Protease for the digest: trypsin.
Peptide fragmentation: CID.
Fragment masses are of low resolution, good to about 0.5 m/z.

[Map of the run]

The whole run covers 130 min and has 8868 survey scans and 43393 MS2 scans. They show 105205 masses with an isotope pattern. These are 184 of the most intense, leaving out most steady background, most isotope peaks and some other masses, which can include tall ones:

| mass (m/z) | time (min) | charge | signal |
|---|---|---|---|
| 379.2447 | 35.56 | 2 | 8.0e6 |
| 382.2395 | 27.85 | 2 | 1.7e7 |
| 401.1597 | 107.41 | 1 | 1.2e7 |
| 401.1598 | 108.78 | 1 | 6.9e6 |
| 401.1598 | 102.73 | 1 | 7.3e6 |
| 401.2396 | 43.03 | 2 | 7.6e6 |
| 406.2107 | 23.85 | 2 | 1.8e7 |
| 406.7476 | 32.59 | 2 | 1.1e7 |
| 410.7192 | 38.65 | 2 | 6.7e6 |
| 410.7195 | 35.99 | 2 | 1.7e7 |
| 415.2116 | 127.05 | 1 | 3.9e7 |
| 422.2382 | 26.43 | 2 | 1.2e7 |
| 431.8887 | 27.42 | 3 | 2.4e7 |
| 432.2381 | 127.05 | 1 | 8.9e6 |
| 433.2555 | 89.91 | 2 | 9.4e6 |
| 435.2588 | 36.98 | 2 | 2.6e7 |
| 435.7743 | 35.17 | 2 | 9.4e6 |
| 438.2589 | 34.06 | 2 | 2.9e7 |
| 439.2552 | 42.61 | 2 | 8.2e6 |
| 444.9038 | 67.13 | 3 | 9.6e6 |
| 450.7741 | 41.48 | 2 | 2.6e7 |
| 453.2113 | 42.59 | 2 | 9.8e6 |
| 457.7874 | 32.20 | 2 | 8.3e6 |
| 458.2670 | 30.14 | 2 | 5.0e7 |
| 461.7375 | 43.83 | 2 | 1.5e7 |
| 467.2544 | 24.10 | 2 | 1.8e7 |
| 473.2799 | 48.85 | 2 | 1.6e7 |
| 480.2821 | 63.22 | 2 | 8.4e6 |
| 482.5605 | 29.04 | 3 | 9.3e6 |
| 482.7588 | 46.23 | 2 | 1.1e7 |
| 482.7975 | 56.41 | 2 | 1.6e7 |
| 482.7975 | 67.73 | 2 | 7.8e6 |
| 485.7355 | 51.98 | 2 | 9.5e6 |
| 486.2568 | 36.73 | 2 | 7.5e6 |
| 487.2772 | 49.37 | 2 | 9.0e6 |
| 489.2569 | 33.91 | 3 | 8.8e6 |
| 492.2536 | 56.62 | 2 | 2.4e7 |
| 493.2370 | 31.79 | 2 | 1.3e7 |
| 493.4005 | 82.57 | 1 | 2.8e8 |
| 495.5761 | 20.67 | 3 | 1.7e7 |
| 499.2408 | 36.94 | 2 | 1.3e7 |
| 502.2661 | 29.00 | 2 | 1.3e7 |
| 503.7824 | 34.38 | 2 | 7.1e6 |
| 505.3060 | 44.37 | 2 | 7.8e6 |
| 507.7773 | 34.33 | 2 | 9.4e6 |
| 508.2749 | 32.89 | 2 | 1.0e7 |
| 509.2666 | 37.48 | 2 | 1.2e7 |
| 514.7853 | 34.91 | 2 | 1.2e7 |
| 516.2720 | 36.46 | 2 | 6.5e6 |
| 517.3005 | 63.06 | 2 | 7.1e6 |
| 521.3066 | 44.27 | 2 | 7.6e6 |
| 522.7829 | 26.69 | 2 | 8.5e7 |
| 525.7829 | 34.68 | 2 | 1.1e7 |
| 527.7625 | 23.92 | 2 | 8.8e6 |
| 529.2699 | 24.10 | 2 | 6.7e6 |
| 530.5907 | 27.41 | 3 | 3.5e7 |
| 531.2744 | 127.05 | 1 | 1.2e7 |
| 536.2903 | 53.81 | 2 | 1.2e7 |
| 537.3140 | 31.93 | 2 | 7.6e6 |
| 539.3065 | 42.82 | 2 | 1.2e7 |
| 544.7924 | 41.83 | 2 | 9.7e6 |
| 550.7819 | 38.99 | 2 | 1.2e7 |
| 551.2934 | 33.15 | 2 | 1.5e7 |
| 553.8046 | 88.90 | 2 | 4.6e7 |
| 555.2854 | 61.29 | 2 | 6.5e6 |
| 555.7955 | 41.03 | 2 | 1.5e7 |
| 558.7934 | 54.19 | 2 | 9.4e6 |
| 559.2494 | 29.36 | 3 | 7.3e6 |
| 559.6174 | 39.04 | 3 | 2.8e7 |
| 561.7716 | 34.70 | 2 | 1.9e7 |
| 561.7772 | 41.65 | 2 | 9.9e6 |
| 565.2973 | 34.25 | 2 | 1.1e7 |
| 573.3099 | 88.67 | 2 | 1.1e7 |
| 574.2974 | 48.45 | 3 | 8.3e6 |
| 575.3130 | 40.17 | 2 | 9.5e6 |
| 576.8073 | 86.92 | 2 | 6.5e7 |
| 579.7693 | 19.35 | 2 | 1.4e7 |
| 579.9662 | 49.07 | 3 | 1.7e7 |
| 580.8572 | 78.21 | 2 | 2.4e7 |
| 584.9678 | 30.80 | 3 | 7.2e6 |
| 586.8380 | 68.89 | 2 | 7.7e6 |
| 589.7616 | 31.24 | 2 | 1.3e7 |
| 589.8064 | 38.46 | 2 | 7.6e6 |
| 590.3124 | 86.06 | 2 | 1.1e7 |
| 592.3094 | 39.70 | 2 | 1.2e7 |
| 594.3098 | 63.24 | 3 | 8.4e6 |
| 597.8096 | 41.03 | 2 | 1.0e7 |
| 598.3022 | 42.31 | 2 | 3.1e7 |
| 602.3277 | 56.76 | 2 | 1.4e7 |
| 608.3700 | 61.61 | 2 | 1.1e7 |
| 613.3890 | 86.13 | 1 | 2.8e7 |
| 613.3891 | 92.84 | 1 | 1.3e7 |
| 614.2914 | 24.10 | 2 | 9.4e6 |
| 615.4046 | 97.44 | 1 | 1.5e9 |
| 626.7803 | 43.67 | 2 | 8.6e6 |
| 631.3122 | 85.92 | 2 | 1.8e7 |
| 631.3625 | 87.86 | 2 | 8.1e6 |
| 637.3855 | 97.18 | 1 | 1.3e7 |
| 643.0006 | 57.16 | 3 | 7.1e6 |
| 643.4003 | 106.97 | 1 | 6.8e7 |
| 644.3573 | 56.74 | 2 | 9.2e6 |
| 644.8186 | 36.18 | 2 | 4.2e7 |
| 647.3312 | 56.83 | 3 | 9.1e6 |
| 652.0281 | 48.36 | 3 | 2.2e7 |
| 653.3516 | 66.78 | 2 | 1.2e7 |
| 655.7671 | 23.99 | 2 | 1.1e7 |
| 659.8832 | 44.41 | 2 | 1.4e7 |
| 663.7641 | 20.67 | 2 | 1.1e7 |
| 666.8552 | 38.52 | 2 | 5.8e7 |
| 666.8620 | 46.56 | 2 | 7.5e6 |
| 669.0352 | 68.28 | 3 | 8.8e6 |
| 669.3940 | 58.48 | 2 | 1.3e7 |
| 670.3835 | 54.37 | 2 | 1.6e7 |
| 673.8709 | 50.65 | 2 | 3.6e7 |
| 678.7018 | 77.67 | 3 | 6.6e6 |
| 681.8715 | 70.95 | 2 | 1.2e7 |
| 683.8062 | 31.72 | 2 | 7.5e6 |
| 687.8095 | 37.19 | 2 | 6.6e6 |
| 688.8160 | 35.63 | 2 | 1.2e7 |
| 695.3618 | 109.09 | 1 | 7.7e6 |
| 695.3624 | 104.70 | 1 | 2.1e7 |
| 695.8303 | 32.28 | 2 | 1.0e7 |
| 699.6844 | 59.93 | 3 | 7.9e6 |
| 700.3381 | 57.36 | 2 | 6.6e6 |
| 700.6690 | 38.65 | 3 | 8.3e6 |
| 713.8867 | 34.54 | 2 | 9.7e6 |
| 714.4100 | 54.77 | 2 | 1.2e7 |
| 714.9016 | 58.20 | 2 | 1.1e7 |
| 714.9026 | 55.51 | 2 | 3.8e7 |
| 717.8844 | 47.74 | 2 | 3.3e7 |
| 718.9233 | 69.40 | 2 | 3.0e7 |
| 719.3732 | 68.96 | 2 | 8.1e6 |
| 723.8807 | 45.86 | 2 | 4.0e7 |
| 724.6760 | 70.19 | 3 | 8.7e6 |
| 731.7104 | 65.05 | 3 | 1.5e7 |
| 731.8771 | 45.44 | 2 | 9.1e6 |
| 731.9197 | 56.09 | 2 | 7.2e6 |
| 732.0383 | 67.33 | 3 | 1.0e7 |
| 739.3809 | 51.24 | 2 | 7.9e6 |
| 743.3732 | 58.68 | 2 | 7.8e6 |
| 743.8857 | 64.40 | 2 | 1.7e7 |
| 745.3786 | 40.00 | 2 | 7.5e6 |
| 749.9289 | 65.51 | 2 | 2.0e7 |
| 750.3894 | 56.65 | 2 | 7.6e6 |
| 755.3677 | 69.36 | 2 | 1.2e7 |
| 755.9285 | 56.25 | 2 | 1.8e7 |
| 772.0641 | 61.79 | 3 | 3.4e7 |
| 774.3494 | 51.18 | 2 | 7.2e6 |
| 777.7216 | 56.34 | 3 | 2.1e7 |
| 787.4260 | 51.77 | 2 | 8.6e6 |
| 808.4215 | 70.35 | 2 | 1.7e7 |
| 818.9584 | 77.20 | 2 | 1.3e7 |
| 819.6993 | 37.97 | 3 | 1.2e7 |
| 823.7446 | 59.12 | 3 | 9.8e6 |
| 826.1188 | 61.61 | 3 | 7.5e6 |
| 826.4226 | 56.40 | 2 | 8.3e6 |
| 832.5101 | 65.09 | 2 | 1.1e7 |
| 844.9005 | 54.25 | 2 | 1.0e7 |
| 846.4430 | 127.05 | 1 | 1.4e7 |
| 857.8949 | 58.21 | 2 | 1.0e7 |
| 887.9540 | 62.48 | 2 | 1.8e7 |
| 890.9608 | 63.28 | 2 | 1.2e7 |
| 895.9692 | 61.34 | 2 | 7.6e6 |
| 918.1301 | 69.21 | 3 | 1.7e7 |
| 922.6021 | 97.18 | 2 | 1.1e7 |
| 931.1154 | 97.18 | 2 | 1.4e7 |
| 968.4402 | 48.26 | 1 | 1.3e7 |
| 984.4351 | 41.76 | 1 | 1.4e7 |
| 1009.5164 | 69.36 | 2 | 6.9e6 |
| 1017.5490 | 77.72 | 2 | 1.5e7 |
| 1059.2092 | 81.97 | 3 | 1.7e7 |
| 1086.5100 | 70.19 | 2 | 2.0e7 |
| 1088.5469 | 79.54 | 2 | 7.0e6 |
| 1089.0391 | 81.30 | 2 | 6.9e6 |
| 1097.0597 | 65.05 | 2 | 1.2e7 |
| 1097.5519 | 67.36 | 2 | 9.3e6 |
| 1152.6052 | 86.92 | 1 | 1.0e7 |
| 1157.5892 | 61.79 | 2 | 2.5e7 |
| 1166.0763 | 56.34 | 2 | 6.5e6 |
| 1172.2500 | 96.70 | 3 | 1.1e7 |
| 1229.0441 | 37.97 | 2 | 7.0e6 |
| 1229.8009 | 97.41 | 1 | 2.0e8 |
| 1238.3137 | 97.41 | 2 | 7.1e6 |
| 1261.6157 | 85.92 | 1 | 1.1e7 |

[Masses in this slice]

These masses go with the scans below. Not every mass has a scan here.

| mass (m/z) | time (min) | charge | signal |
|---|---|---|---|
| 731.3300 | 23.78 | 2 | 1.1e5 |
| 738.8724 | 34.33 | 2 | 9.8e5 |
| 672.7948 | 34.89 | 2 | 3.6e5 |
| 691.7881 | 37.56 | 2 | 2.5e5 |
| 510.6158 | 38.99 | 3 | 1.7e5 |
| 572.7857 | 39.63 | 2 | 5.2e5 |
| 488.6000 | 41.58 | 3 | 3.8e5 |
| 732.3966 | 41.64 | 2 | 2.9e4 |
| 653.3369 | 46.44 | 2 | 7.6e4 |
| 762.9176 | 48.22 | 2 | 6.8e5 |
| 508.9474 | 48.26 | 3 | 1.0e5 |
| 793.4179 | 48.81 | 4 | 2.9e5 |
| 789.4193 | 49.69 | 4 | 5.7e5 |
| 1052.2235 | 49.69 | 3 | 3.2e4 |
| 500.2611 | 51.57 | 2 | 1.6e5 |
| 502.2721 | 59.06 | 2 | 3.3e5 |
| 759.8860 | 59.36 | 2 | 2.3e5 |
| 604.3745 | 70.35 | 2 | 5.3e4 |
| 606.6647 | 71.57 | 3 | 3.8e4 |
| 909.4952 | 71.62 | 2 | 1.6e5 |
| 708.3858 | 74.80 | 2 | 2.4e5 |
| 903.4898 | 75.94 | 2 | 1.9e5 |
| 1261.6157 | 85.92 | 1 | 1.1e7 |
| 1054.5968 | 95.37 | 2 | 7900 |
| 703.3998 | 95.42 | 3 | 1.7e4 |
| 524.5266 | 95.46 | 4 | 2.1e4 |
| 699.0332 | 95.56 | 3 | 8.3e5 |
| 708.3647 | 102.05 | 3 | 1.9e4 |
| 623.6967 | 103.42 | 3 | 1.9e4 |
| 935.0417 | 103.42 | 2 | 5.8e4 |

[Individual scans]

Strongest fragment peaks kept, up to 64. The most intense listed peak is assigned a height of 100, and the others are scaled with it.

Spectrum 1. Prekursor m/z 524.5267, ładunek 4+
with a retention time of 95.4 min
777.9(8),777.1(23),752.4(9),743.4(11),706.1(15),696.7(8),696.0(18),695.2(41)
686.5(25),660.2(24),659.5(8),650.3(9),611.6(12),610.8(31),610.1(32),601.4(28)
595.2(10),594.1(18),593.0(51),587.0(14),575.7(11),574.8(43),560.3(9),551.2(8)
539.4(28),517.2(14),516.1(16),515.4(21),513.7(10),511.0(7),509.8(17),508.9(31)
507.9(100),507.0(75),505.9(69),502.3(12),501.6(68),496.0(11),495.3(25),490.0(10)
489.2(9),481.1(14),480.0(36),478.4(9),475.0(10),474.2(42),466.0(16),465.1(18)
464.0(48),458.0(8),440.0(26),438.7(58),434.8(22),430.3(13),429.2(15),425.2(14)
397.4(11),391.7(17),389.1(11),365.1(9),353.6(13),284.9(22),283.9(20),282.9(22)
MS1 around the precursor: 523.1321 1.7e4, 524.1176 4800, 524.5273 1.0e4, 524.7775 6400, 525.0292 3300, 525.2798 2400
Likeliest peptide: DEHPLANVAATAQALLDAFK
Match probability: 99%
Competing matches: none found
Peaks accounted for:
365.1	y(3)
480.0	y(4)
593.0	y(5)
706.1	y(6)
574.8	y(11)(2+)
610.1	y(12)(2+)
752.4	y(15)(2+)
438.7	b(8)(2+)
474.2	b(9)(2+)
560.3	b(11)(2+)
695.2	b(14)(2+)
551.2	b(11)-H2O(2+)
389.1	b(7)(2+) or y(7)(2+)
659.5	b(13)(2+) or y(13)(2+)
777.1	y(7) or b(7)
481.1	y(4) M+1
594.1	y(5) M+1

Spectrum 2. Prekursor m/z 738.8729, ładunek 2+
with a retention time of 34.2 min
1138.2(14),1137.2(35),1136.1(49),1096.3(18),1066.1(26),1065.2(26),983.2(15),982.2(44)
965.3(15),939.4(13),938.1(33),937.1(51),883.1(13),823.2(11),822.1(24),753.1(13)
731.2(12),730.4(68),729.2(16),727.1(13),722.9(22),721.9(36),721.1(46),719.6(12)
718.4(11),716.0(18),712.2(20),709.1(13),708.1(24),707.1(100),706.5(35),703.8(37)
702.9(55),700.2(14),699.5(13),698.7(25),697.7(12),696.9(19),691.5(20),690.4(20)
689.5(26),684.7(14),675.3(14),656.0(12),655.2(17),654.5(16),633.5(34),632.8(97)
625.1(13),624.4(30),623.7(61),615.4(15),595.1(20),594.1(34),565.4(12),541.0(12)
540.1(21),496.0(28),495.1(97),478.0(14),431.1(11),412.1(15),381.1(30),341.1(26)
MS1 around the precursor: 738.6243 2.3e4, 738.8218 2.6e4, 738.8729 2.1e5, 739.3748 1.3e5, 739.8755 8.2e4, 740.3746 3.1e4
Likeliest peptide: VLQAQDDLVNSM[+15.9949]K
Match probability: 99%
Competing matches: none found
Peaks accounted for:
381.1	y(3)
495.1	y(4)
594.1	y(5)
707.1	y(6)
822.1	y(7)
937.1	y(8)
1065.2	y(9)
1136.1	y(10)
632.8	y(11)(2+)
341.1	b(3)
412.1	b(4)
540.1	b(5)
655.2	b(6)
883.1	b(8)
982.2	b(9)
1096.3	b(10)
478.0	y(4)-NH3
753.1	b(7)-NH3
965.3	b(9)-NH3
496.0	y(4) M+1
708.1	y(6) M+1
823.2	y(7) M+1
938.1	y(8) M+1
983.2	b(9) M+1
1137.2	y(10) M+1

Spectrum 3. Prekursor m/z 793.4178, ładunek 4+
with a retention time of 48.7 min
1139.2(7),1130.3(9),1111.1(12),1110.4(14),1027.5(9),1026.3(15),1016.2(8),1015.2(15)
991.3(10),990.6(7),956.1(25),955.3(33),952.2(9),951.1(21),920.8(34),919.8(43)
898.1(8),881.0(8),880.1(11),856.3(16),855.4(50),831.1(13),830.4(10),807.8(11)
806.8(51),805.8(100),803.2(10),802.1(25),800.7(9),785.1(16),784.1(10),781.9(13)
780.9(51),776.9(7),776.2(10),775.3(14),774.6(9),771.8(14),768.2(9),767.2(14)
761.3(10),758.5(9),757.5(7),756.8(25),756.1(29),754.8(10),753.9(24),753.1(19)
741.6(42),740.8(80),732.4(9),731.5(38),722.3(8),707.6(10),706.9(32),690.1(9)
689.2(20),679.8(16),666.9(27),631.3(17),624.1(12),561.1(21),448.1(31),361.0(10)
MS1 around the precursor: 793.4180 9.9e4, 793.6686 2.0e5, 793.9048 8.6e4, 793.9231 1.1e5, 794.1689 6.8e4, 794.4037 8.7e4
Likeliest peptide: KPEVAVEPTPAAAAEVVVPEAEKPAETP[+15.9949]AEK
Match probability: 65%
Competing matches: anything else (35%)
Peaks accounted for:
561.1	y(5)
761.3	y(7)
706.9	y(13)(2+)
805.8	y(15)(2+)
855.4	y(16)(2+)
919.8	y(17)(2+)
955.3	y(18)(2+)
990.6	y(19)(2+)
1026.3	y(20)(2+)
1110.4	y(22)(2+)
740.8	y(22)(3+)
624.1	b(6)
753.1	b(7)
951.1	b(9)
731.5	b(15)(2+)
780.9	b(16)(2+)
830.4	b(17)(2+)
880.1	b(18)(2+)
722.3	b(15)-H2O(2+)
631.3	b(13)(2+) or y(18)-H2O(3+)
771.8	b(16)-H2O(2+) or b(23)(3+)
952.2	b(9) M+1

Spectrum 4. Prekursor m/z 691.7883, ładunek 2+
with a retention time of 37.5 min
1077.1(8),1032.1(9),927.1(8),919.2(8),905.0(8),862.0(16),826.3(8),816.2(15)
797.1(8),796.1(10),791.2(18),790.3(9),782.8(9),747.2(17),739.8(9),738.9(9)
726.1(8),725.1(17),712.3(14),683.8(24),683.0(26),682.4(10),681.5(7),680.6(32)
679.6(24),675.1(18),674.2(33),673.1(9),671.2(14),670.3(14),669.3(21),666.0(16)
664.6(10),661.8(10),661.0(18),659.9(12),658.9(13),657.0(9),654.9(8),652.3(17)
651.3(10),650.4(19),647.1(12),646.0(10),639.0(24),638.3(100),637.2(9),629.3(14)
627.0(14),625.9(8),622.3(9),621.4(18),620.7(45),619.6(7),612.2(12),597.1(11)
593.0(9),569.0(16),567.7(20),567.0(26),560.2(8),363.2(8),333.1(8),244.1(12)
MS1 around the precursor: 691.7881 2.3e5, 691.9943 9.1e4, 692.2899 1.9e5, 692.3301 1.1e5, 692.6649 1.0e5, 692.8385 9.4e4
Likeliest peptide: RSESENSDDESK
Match probability: 35%
Competing matches: anything else (65%)
Peaks accounted for:
363.2	y(3)
680.6	y(6)
244.1	b(2)
790.3	b(7)
683.0	parent-H2O(2+)
681.5	y(6) M+1

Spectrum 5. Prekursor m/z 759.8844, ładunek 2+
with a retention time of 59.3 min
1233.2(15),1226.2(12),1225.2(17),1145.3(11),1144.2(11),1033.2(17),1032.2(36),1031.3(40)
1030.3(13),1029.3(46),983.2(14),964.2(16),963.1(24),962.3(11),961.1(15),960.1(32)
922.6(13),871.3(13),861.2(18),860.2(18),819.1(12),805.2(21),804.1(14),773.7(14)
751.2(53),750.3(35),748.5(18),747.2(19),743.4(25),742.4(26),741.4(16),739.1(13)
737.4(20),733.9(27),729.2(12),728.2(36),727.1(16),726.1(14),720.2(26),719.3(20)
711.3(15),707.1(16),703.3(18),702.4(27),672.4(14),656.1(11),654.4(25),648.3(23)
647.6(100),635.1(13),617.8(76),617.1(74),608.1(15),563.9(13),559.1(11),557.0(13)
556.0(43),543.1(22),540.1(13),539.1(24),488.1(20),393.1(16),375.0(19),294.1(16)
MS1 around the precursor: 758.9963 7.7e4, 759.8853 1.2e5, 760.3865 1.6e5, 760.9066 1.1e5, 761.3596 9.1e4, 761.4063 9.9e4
Likeliest peptide: NPYIASM[+15.9949]GIYVFK
Match probability: 95%
Competing matches: none found
Peaks accounted for:
294.1	y(2)
393.1	y(3)
556.0	y(4)
726.1	y(6)
960.1	y(8)
1031.3	y(9)
654.4	y(11)(2+)
488.1	b(4)
559.1	b(5)
963.1	b(9)
1225.2	b(11)
539.1	y(4)-NH3
375.0	b(3) or y(3)-H2O
557.0	y(4) M+1
961.1	y(8) M+1
964.2	b(9) M+1
1226.2	b(11) M+1

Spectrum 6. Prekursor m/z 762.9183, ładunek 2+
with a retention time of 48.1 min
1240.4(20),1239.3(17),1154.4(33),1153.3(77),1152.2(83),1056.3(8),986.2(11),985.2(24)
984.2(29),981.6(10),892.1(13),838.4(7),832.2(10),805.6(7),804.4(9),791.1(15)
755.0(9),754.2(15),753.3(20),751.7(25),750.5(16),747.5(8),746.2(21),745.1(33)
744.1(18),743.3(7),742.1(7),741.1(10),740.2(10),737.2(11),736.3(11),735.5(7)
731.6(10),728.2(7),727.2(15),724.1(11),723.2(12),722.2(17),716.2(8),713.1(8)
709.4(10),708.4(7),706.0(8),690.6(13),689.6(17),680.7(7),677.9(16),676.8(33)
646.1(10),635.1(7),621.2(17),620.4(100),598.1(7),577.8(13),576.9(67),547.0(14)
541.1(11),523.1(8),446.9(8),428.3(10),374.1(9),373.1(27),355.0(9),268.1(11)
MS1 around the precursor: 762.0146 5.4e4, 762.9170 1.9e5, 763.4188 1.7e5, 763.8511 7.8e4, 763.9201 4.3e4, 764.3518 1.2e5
Likeliest peptide: ATISPAPQLVEAAEK
Match probability: 99%
Competing matches: none found
Peaks accounted for:
547.0	y(5)
646.1	y(6)
984.2	y(9)
1152.2	y(11)
576.9	y(11)(2+)
1239.3	y(12)
620.4	y(12)(2+)
676.8	y(13)(2+)
727.2	y(14)(2+)
373.1	b(4)
541.1	b(6)
355.0	b(4)-H2O
523.1	b(6)-H2O
374.1	b(4) M+1

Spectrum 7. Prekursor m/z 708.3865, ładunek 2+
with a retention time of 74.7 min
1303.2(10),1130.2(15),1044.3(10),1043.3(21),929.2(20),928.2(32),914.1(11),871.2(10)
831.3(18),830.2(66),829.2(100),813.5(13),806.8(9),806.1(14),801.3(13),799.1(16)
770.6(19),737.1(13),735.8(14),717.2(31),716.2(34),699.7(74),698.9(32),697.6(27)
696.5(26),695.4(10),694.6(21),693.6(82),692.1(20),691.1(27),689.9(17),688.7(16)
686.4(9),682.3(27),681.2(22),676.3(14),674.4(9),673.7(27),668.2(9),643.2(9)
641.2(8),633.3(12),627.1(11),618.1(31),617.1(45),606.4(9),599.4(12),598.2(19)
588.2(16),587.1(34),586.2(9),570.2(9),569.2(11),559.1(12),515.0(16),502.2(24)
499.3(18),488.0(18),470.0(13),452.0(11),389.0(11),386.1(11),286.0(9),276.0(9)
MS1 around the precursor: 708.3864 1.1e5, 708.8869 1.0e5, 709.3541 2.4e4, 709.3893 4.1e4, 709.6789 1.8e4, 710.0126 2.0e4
Likeliest peptide: IGDSDVIVDLLEK
Match probability: 99%
Competing matches: none found
Peaks accounted for:
276.0	y(2)
389.0	y(3)
502.2	y(4)
617.1	y(5)
716.2	y(6)
829.2	y(7)
928.2	y(8)
1043.3	y(9)
286.0	b(3)
488.0	b(5)
587.1	b(6)
799.1	b(8)
914.1	b(9)
470.0	b(5)-H2O
559.1	a(6)
588.2	b(6) M+1
830.2	y(7) M+1
929.2	y(8) M+1
1044.3	y(9) M+1

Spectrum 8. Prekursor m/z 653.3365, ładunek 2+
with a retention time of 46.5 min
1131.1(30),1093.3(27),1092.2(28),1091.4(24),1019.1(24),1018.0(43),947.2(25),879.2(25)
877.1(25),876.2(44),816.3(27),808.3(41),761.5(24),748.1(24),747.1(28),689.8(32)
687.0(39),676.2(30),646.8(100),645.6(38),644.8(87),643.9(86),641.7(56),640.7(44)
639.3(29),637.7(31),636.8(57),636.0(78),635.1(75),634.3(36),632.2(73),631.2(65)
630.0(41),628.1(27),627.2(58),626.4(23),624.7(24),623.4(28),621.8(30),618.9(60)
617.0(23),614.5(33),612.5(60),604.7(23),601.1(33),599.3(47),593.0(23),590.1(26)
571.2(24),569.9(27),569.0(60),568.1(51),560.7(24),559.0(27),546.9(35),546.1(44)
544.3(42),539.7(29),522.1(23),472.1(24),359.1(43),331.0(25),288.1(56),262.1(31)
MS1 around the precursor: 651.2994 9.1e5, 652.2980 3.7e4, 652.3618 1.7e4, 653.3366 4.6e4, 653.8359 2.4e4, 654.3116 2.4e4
Likeliest peptide: AVC[+57.0215]VEAGM[+15.9949]LALR
Match probability: 95%
Competing matches: none found
Peaks accounted for:
288.1	y(2)
359.1	y(3)
472.1	y(4)
618.9	y(5)
676.2	y(6)
747.1	y(7)
876.2	y(8)
568.1	y(10)(2+)
331.0	b(3)
559.0	b(5)
630.0	b(6)
687.0	b(7)
947.2	b(9)
1018.0	b(10)
1131.1	b(11)
601.1	y(5)-H2O
643.9	parent-H2O(2+)
877.1	y(8) M+1
1019.1	b(10) M+1

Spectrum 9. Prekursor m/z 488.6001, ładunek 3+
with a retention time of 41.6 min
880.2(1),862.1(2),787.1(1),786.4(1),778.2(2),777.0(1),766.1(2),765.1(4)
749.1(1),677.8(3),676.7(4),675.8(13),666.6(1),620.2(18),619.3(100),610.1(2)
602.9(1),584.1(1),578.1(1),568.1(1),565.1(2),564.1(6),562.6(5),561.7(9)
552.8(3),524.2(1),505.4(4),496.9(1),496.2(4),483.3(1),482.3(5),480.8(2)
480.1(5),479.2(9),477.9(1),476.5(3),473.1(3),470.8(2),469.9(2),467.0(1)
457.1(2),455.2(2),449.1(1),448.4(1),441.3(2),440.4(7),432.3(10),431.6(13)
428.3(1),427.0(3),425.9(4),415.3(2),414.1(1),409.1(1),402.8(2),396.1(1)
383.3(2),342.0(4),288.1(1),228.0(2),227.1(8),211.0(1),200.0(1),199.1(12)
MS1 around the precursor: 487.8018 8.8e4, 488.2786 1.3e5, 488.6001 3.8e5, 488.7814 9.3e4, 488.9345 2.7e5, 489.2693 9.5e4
Likeliest peptide: ILDIEPTEIHQR
Match probability: 98%
Competing matches: none found
Peaks accounted for:
505.4	y(8)(2+)
561.7	y(9)(2+)
619.3	y(10)(2+)
675.8	y(11)(2+)
227.1	b(2)
342.0	b(3)
455.2	b(4)
431.6	y(7)-H2O(2+)
199.1	a(2)

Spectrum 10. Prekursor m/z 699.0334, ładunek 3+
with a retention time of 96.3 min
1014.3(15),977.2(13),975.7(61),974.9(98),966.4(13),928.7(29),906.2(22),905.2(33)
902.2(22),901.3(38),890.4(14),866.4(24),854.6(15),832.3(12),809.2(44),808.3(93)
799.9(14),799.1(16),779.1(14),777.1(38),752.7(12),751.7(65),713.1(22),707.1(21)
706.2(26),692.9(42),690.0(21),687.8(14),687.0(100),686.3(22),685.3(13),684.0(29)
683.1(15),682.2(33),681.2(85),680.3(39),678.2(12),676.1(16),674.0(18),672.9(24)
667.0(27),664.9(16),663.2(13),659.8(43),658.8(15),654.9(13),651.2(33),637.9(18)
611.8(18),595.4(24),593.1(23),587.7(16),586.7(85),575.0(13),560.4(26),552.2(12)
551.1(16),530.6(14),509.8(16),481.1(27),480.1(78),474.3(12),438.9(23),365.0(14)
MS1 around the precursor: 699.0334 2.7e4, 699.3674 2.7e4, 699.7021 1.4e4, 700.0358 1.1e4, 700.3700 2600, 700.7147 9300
The same neutral mass as scan 1, at another charge. Shared peaks include that scan's b(11)(2+), y(3), y(4), y(5) and y(6).
Likeliest peptide: DEHPLANVAATAQALLDAFK
Match probability: 99%
Competing matches: none found
Peaks accounted for:
365.0	y(3)
480.1	y(4)
593.1	y(5)
706.2	y(6)
905.2	y(8)
663.2	b(6)
777.1	b(7)
509.8	b(10)(2+)
560.4	b(11)(2+)
751.7	b(15)(2+)
808.3	b(16)(2+)
901.3	b(18)(2+)
974.9	b(19)(2+)
686.3	b(14)-H2O(2+)
659.8	b(13)(2+) or y(13)(2+)
692.9	parent-H2O(3+)
481.1	y(4) M+1
906.2	y(8) M+1

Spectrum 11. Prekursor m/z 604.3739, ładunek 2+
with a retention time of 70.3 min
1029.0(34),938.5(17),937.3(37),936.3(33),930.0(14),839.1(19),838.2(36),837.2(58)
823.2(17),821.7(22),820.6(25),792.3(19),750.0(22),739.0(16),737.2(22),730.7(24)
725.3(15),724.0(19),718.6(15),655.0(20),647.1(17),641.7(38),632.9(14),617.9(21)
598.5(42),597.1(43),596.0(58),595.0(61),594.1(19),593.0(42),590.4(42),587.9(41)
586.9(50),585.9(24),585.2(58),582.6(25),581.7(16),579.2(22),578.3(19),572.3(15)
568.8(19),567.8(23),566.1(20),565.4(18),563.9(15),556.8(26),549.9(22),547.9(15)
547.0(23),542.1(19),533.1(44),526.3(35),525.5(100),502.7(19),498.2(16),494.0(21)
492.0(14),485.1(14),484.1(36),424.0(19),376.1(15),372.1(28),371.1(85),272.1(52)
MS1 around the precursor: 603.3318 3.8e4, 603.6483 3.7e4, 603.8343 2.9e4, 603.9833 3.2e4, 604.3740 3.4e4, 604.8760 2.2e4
Likeliest peptide: ASPLEIILVPR
Match probability: 99%
Competing matches: none found
Peaks accounted for:
272.1	y(2)
371.1	y(3)
484.1	y(4)
525.5	y(9)(2+)
498.2	b(5)
837.2	b(8)
936.3	b(9)
595.0	parent-H2O(2+)
372.1	y(3) M+1
485.1	y(4) M+1
838.2	b(8) M+1

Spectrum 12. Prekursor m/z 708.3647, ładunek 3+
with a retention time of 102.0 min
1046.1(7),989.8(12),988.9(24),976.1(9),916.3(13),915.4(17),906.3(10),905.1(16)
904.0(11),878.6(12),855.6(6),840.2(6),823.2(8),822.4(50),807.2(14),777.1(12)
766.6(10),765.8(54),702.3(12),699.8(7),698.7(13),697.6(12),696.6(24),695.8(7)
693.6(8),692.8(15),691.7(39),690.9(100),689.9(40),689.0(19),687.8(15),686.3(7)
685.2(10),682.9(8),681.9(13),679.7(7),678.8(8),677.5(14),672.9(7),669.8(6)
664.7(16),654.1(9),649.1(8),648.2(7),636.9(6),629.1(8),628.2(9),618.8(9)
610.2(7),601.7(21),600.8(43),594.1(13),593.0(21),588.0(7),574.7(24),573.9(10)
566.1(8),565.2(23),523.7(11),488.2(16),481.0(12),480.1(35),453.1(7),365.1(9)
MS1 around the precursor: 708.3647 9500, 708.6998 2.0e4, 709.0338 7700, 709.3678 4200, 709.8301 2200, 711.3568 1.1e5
Likeliest peptide: unknown

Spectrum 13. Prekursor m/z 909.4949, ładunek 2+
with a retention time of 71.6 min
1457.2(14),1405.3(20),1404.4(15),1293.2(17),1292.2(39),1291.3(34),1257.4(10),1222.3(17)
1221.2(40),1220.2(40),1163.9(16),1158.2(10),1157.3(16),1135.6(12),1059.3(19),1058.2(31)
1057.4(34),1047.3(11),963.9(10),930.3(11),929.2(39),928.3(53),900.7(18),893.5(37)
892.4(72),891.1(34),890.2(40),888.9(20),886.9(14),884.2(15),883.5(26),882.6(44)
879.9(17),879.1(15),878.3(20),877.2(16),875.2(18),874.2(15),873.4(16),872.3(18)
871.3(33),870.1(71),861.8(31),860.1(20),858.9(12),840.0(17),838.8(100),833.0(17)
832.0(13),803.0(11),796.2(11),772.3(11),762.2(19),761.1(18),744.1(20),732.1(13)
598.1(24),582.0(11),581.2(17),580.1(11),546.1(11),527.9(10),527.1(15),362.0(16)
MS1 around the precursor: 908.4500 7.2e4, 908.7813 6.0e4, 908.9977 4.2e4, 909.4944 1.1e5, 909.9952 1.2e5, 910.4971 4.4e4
Likeliest peptide: TNVVIAYEPVWAIGTGK
Match probability: 90%
Competing matches: TNVVLAYEPVWAIGTGK (10%)
The I/L forms fit the peaks equally well.
Peaks accounted for, assuming the first:
362.0	y(4)
546.1	y(6)
732.1	y(7)
928.3	y(9)
1057.4	y(10)
1220.2	y(11)
1291.3	y(12)
1404.4	y(13)
858.9	y(16)(2+)
527.1	b(5)
598.1	b(6)
761.1	b(7)
890.2	b(8)
580.1	b(6)-H2O
581.2	b(6)-NH3
744.1	b(7)-NH3
929.2	y(9) M+1

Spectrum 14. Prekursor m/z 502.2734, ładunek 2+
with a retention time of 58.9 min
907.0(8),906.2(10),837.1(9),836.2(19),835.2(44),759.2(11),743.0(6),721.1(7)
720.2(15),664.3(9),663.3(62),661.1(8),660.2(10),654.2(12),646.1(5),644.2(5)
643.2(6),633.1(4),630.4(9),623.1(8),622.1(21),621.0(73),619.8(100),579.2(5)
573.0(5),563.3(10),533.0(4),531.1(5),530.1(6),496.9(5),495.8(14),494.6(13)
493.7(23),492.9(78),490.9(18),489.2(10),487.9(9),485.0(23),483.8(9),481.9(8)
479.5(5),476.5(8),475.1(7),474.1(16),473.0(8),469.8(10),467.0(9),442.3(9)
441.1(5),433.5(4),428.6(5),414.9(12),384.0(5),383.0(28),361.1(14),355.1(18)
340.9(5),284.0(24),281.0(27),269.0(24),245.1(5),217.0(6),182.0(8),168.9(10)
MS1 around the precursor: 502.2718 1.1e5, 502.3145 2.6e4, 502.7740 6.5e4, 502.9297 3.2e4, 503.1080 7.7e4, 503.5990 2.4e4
Likeliest peptide: not identified

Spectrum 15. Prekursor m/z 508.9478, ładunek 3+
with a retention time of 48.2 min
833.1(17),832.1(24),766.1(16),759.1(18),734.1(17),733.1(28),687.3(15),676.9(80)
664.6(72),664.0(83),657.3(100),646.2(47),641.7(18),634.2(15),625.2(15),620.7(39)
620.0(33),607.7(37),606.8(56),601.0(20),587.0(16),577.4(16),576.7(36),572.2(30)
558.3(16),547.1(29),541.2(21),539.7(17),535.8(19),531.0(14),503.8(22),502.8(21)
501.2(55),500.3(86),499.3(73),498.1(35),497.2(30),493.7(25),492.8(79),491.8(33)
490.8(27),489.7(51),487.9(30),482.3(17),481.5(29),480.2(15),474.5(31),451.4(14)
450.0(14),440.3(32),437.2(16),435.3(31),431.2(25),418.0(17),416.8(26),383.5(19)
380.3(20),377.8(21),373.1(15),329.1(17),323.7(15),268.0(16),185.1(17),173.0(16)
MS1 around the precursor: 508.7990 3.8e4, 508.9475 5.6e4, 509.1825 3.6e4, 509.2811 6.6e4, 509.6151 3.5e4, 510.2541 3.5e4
The same neutral mass as scan 6, at another charge and at about the same time. Recurring here: scan 6's b(4), b(6), y(6), y(11)(2+), y(12)(2+) and y(13)(2+).
Likeliest peptide: ATISPAPQLVEAAEK
Match probability: 99%
Competing matches: none found
Peaks accounted for:
646.2	y(6)
380.3	y(7)(2+)
492.8	y(9)(2+)
576.7	y(11)(2+)
620.7	y(12)(2+)
676.9	y(13)(2+)
173.0	b(2)
373.1	b(4)
541.2	b(6)
440.3	b(9)(2+)
489.7	b(10)(2+)
329.1	y(3)-H2O

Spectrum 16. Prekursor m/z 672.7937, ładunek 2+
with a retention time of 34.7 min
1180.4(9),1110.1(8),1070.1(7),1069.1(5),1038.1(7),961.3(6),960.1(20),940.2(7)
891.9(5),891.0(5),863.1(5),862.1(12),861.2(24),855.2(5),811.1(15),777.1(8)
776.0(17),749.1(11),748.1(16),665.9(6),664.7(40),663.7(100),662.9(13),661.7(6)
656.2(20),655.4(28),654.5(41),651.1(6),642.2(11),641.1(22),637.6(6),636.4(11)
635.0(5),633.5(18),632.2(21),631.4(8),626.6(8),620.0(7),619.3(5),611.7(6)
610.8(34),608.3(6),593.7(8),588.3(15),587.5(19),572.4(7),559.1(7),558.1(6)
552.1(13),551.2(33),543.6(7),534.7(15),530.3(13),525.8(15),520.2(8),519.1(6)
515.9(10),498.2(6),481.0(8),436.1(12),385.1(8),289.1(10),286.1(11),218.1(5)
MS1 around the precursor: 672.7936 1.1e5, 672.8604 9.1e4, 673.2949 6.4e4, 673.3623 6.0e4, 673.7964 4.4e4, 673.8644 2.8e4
Likeliest peptide: EM[+15.9949]QEM[+15.9949]IDFAAK
Match probability: 99%
Competing matches: none found
Peaks accounted for:
218.1	y(2)
289.1	y(3)
436.1	y(4)
551.2	y(5)
811.1	y(7)
534.7	y(9)(2+)
608.3	y(10)(2+)
525.8	y(9)-H2O(2+)
515.9	b(4)-H2O
1180.4	b(10)-H2O
663.7	parent-H2O(2+)
552.1	y(5) M+1

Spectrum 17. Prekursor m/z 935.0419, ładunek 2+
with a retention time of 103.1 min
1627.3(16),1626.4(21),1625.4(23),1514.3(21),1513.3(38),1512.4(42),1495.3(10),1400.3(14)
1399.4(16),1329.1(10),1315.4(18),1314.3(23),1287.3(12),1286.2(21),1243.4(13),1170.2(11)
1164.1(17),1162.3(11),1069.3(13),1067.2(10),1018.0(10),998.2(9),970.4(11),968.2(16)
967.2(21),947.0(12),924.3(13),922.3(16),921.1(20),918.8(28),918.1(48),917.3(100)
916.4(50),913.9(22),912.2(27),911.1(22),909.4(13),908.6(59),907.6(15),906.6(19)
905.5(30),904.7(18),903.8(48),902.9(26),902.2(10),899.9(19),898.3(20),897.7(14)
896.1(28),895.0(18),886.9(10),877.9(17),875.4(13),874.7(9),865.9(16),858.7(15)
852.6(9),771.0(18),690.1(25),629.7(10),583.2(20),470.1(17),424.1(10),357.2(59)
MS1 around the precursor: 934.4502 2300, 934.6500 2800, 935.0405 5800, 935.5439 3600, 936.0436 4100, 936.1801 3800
Likeliest peptide: EQLAIAEFAEALLIIPK
Match probability: 98%
Competing matches: none found
Peaks accounted for:
357.2	y(3)
470.1	y(4)
583.2	y(5)
896.1	y(8)
967.2	y(9)
1243.4	y(11)
1314.3	y(12)
902.2	b(8)
1286.2	b(12)
1399.4	b(13)
1512.4	b(14)
1625.4	b(15)
968.2	y(9) M+1
1287.3	b(12) M+1
1315.4	y(12) M+1
1400.3	b(13) M+1
1513.3	b(14) M+1
1626.4	b(15) M+1

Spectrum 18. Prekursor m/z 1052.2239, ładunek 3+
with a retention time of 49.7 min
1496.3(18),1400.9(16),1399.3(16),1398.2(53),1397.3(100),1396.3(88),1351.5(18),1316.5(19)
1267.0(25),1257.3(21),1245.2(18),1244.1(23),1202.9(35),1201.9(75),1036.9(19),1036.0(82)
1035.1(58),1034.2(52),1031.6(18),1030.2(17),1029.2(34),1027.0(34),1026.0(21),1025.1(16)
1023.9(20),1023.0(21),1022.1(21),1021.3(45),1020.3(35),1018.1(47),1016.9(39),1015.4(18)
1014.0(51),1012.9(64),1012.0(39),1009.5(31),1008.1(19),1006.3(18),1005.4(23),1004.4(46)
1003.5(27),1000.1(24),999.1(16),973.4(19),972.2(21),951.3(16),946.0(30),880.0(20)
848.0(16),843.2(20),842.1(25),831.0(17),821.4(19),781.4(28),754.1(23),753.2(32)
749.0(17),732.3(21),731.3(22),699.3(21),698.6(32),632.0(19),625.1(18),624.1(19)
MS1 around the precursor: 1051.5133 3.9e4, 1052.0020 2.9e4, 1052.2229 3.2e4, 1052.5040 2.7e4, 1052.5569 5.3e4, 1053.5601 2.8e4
Likeliest peptide: KPEVAVEPTPAAAAEVVVPEAEKPAETPAEK
Match probability: 90%
Competing matches: none found
Peaks accounted for:
842.1	y(8)
1396.3	y(13)
698.6	y(13)(2+)
632.0	y(18)(3+)
1018.1	y(20)(2+)
1201.9	y(24)(2+)
1351.5	y(27)(2+)
1400.9	y(28)(2+)
624.1	b(6)
753.2	b(7)
951.3	b(9)
731.3	b(15)(2+)
880.0	b(18)(2+)
821.4	b(17)-H2O(2+)
1003.5	b(30)(3+) or y(30)-H2O(3+)
1009.5	y(30)(3+) or y(20)-H2O(2+)

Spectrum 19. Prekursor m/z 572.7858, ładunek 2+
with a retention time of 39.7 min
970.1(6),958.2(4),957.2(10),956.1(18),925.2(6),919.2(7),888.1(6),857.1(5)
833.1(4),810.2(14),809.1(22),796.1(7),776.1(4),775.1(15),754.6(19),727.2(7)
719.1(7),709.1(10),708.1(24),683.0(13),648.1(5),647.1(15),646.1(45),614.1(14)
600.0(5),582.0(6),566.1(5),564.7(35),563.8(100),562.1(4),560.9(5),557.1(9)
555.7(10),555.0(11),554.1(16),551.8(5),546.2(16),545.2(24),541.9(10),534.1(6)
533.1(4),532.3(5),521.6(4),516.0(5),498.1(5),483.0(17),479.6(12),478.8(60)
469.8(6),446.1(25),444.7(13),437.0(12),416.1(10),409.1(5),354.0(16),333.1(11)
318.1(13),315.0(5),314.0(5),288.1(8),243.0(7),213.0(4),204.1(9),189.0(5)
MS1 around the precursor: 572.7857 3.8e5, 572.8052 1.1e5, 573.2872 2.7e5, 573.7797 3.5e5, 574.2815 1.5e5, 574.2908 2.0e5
Likeliest peptide: STFTYEQLR
Match probability: 99%
Competing matches: none found
Peaks accounted for:
288.1	y(2)
416.1	y(3)
545.2	y(4)
708.1	y(5)
809.1	y(6)
956.1	y(7)
478.8	y(7)(2+)
189.0	b(2)
437.0	b(4)
600.0	b(5)
857.1	b(7)
970.1	b(8)
318.1	b(3)-H2O
582.0	b(5)-H2O
563.8	parent-H2O(2+)
709.1	y(5) M+1
810.2	y(6) M+1
957.2	y(7) M+1

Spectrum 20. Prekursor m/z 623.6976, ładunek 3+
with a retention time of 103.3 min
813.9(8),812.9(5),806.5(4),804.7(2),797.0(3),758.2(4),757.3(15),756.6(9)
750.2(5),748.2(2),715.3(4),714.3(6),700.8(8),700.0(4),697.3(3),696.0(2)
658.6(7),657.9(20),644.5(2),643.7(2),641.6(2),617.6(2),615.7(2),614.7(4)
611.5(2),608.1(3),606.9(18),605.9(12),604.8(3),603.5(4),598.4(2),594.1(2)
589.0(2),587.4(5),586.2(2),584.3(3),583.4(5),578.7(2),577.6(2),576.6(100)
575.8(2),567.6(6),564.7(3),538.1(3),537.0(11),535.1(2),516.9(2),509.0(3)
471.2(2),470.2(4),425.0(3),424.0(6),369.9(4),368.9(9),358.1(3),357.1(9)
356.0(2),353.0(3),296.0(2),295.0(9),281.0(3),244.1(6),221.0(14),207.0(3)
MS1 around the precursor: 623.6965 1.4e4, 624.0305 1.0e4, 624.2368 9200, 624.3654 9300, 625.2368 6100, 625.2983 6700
The same neutral mass as scan 17, in a different charge state and at about the same time. Recurring here: scan 17's y(3), y(4) and y(5).
Likeliest peptide: EQLAIAEFAEALLIIPK
Match probability: 99%
Competing matches: none found
Peaks accounted for:
244.1	y(2)
357.1	y(3)
470.2	y(4)
583.4	y(5)
657.9	y(12)(2+)
714.3	y(13)(2+)
806.5	y(15)(2+)
757.3	b(14)(2+)
813.9	b(15)(2+)
471.2	y(4) M+1
584.3	y(5) M+1

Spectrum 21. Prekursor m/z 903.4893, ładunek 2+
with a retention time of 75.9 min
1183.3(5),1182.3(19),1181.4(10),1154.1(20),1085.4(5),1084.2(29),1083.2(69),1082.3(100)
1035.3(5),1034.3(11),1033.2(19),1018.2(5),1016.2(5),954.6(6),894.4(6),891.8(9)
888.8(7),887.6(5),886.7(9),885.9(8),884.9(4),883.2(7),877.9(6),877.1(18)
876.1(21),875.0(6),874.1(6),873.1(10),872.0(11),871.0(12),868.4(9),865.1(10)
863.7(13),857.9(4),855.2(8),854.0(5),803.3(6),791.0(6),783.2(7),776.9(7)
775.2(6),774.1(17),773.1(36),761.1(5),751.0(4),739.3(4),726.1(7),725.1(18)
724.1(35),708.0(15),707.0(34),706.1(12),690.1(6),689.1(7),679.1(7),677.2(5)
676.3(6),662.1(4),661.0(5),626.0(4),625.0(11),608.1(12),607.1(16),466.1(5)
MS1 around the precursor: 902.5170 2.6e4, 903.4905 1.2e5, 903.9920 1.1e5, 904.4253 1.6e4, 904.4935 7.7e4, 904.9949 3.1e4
Likeliest peptide: SLFNYVPLVPSEEIAK
Match probability: 45%
Competing matches: anything else (55%)
Peaks accounted for:
773.1	y(7)
1082.3	y(10)
1181.4	y(11)
625.0	b(5)
724.1	b(6)
1033.2	b(9)
855.2	y(8)-NH3
607.1	b(5)-H2O
706.1	b(6)-H2O
707.0	b(6)-NH3
1016.2	b(9)-NH3
626.0	b(5) M+1
708.0	b(6)-NH3 M+1
725.1	b(6) M+1
774.1	y(7) M+1
1034.3	b(9) M+1
1083.2	y(10) M+1

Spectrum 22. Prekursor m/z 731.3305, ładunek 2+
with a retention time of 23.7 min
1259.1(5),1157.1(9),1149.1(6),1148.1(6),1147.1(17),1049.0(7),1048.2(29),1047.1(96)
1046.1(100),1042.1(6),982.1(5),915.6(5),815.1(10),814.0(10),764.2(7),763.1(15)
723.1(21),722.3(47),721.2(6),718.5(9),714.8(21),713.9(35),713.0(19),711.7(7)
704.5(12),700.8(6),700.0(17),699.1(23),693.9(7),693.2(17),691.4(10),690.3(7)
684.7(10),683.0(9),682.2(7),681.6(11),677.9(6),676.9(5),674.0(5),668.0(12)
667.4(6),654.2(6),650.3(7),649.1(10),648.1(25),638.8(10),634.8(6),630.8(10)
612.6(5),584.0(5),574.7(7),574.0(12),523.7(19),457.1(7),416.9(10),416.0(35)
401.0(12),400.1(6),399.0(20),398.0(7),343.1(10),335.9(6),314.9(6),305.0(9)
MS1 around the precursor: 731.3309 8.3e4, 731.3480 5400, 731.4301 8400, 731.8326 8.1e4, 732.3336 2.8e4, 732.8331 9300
Likeliest peptide: GQETPGEDPM[+15.9949]VTGK
Match probability: 90%
Competing matches: none found
Peaks accounted for:
305.0	y(3)
648.1	y(6)
763.1	y(7)
1046.1	y(10)
523.7	y(10)(2+)
1147.1	y(11)
574.0	y(11)(2+)
638.8	y(12)(2+)
314.9	b(3)
416.0	b(4)
699.1	b(7)
814.0	b(8)
1157.1	b(11)
398.0	b(4)-H2O
399.0	b(4)-NH3
682.2	b(7)-NH3
722.3	parent-H2O(2+)
400.1	b(4)-NH3 M+1
416.9	b(4) M+1
649.1	y(6) M+1
764.2	y(7) M+1
1148.1	y(11) M+1

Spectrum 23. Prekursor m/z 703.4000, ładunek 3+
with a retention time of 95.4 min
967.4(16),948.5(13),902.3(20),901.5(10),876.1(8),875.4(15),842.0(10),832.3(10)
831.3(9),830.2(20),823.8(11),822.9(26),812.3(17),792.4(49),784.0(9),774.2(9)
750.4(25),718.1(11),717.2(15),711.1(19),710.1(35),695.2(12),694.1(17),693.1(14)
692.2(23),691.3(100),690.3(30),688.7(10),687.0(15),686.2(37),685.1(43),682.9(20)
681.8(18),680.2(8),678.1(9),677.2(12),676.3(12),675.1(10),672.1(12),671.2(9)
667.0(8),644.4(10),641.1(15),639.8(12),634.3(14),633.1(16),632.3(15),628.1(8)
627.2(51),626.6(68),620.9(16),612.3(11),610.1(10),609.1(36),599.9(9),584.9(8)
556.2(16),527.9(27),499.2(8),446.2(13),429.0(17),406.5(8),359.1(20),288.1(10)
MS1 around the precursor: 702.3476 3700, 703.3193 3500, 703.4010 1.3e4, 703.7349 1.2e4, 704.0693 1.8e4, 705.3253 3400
Likeliest peptide: VLPM[+15.9949]FLLPALSSLTYSAIR
Match probability: 99%
Competing matches: none found
Peaks accounted for:
288.1	y(2)
359.1	y(3)
446.2	y(4)
609.1	y(5)
710.1	y(6)
499.2	y(9)(2+)
639.8	y(12)(2+)
948.5	y(17)(2+)
717.2	b(6)
830.2	b(7)
599.9	b(11)(2+)
750.4	b(14)(2+)
875.4	b(16)(2+)
967.4	b(18)(2+)
812.3	b(7)-H2O
556.2	b(10)(2+) or y(10)(2+)
610.1	y(5) M+1
711.1	y(6) M+1
831.3	b(7) M+1

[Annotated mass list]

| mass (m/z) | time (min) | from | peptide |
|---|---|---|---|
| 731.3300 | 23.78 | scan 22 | GQETPGEDPM[+15.9949]VTGK |
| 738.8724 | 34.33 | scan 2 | VLQAQDDLVNSM[+15.9949]K |
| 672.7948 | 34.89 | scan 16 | EM[+15.9949]QEM[+15.9949]IDFAAK |
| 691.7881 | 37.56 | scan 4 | RSESENSDDESK (only a guess) |
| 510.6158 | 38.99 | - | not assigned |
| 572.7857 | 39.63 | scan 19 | STFTYEQLR |
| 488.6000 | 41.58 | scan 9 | ILDIEPTEIHQR |
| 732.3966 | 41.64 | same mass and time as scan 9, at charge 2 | ILDIEPTEIHQR |
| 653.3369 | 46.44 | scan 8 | AVC[+57.0215]VEAGM[+15.9949]LALR |
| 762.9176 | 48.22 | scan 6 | ATISPAPQLVEAAEK |
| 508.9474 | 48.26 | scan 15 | ATISPAPQLVEAAEK |
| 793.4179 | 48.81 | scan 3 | KPEVAVEPTPAAAAEVVVPEAEKPAETP[+15.9949]AEK (uncertain) |
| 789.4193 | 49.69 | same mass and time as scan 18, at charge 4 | KPEVAVEPTPAAAAEVVVPEAEKPAETPAEK |
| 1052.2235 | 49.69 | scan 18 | KPEVAVEPTPAAAAEVVVPEAEKPAETPAEK |
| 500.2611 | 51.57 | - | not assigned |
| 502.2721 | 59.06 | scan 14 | not assigned |
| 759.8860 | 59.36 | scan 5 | NPYIASM[+15.9949]GIYVFK |
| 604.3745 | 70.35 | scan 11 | ASPLEIILVPR |
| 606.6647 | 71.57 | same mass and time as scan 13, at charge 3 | TNVVIAYEPVWAIGTGK |
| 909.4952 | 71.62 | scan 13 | TNVVIAYEPVWAIGTGK |
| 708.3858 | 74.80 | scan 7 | IGDSDVIVDLLEK |
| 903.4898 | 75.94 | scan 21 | SLFNYVPLVPSEEIAK (only a guess) |
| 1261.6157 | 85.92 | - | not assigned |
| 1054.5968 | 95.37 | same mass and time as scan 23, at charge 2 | VLPM[+15.9949]FLLPALSSLTYSAIR |
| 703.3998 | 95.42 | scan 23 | VLPM[+15.9949]FLLPALSSLTYSAIR |
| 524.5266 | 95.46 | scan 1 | DEHPLANVAATAQALLDAFK |
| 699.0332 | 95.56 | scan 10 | DEHPLANVAATAQALLDAFK |
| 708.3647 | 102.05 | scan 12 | not assigned |
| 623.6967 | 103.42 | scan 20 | EQLAIAEFAEALLIIPK |
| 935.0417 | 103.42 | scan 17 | EQLAIAEFAEALLIIPK |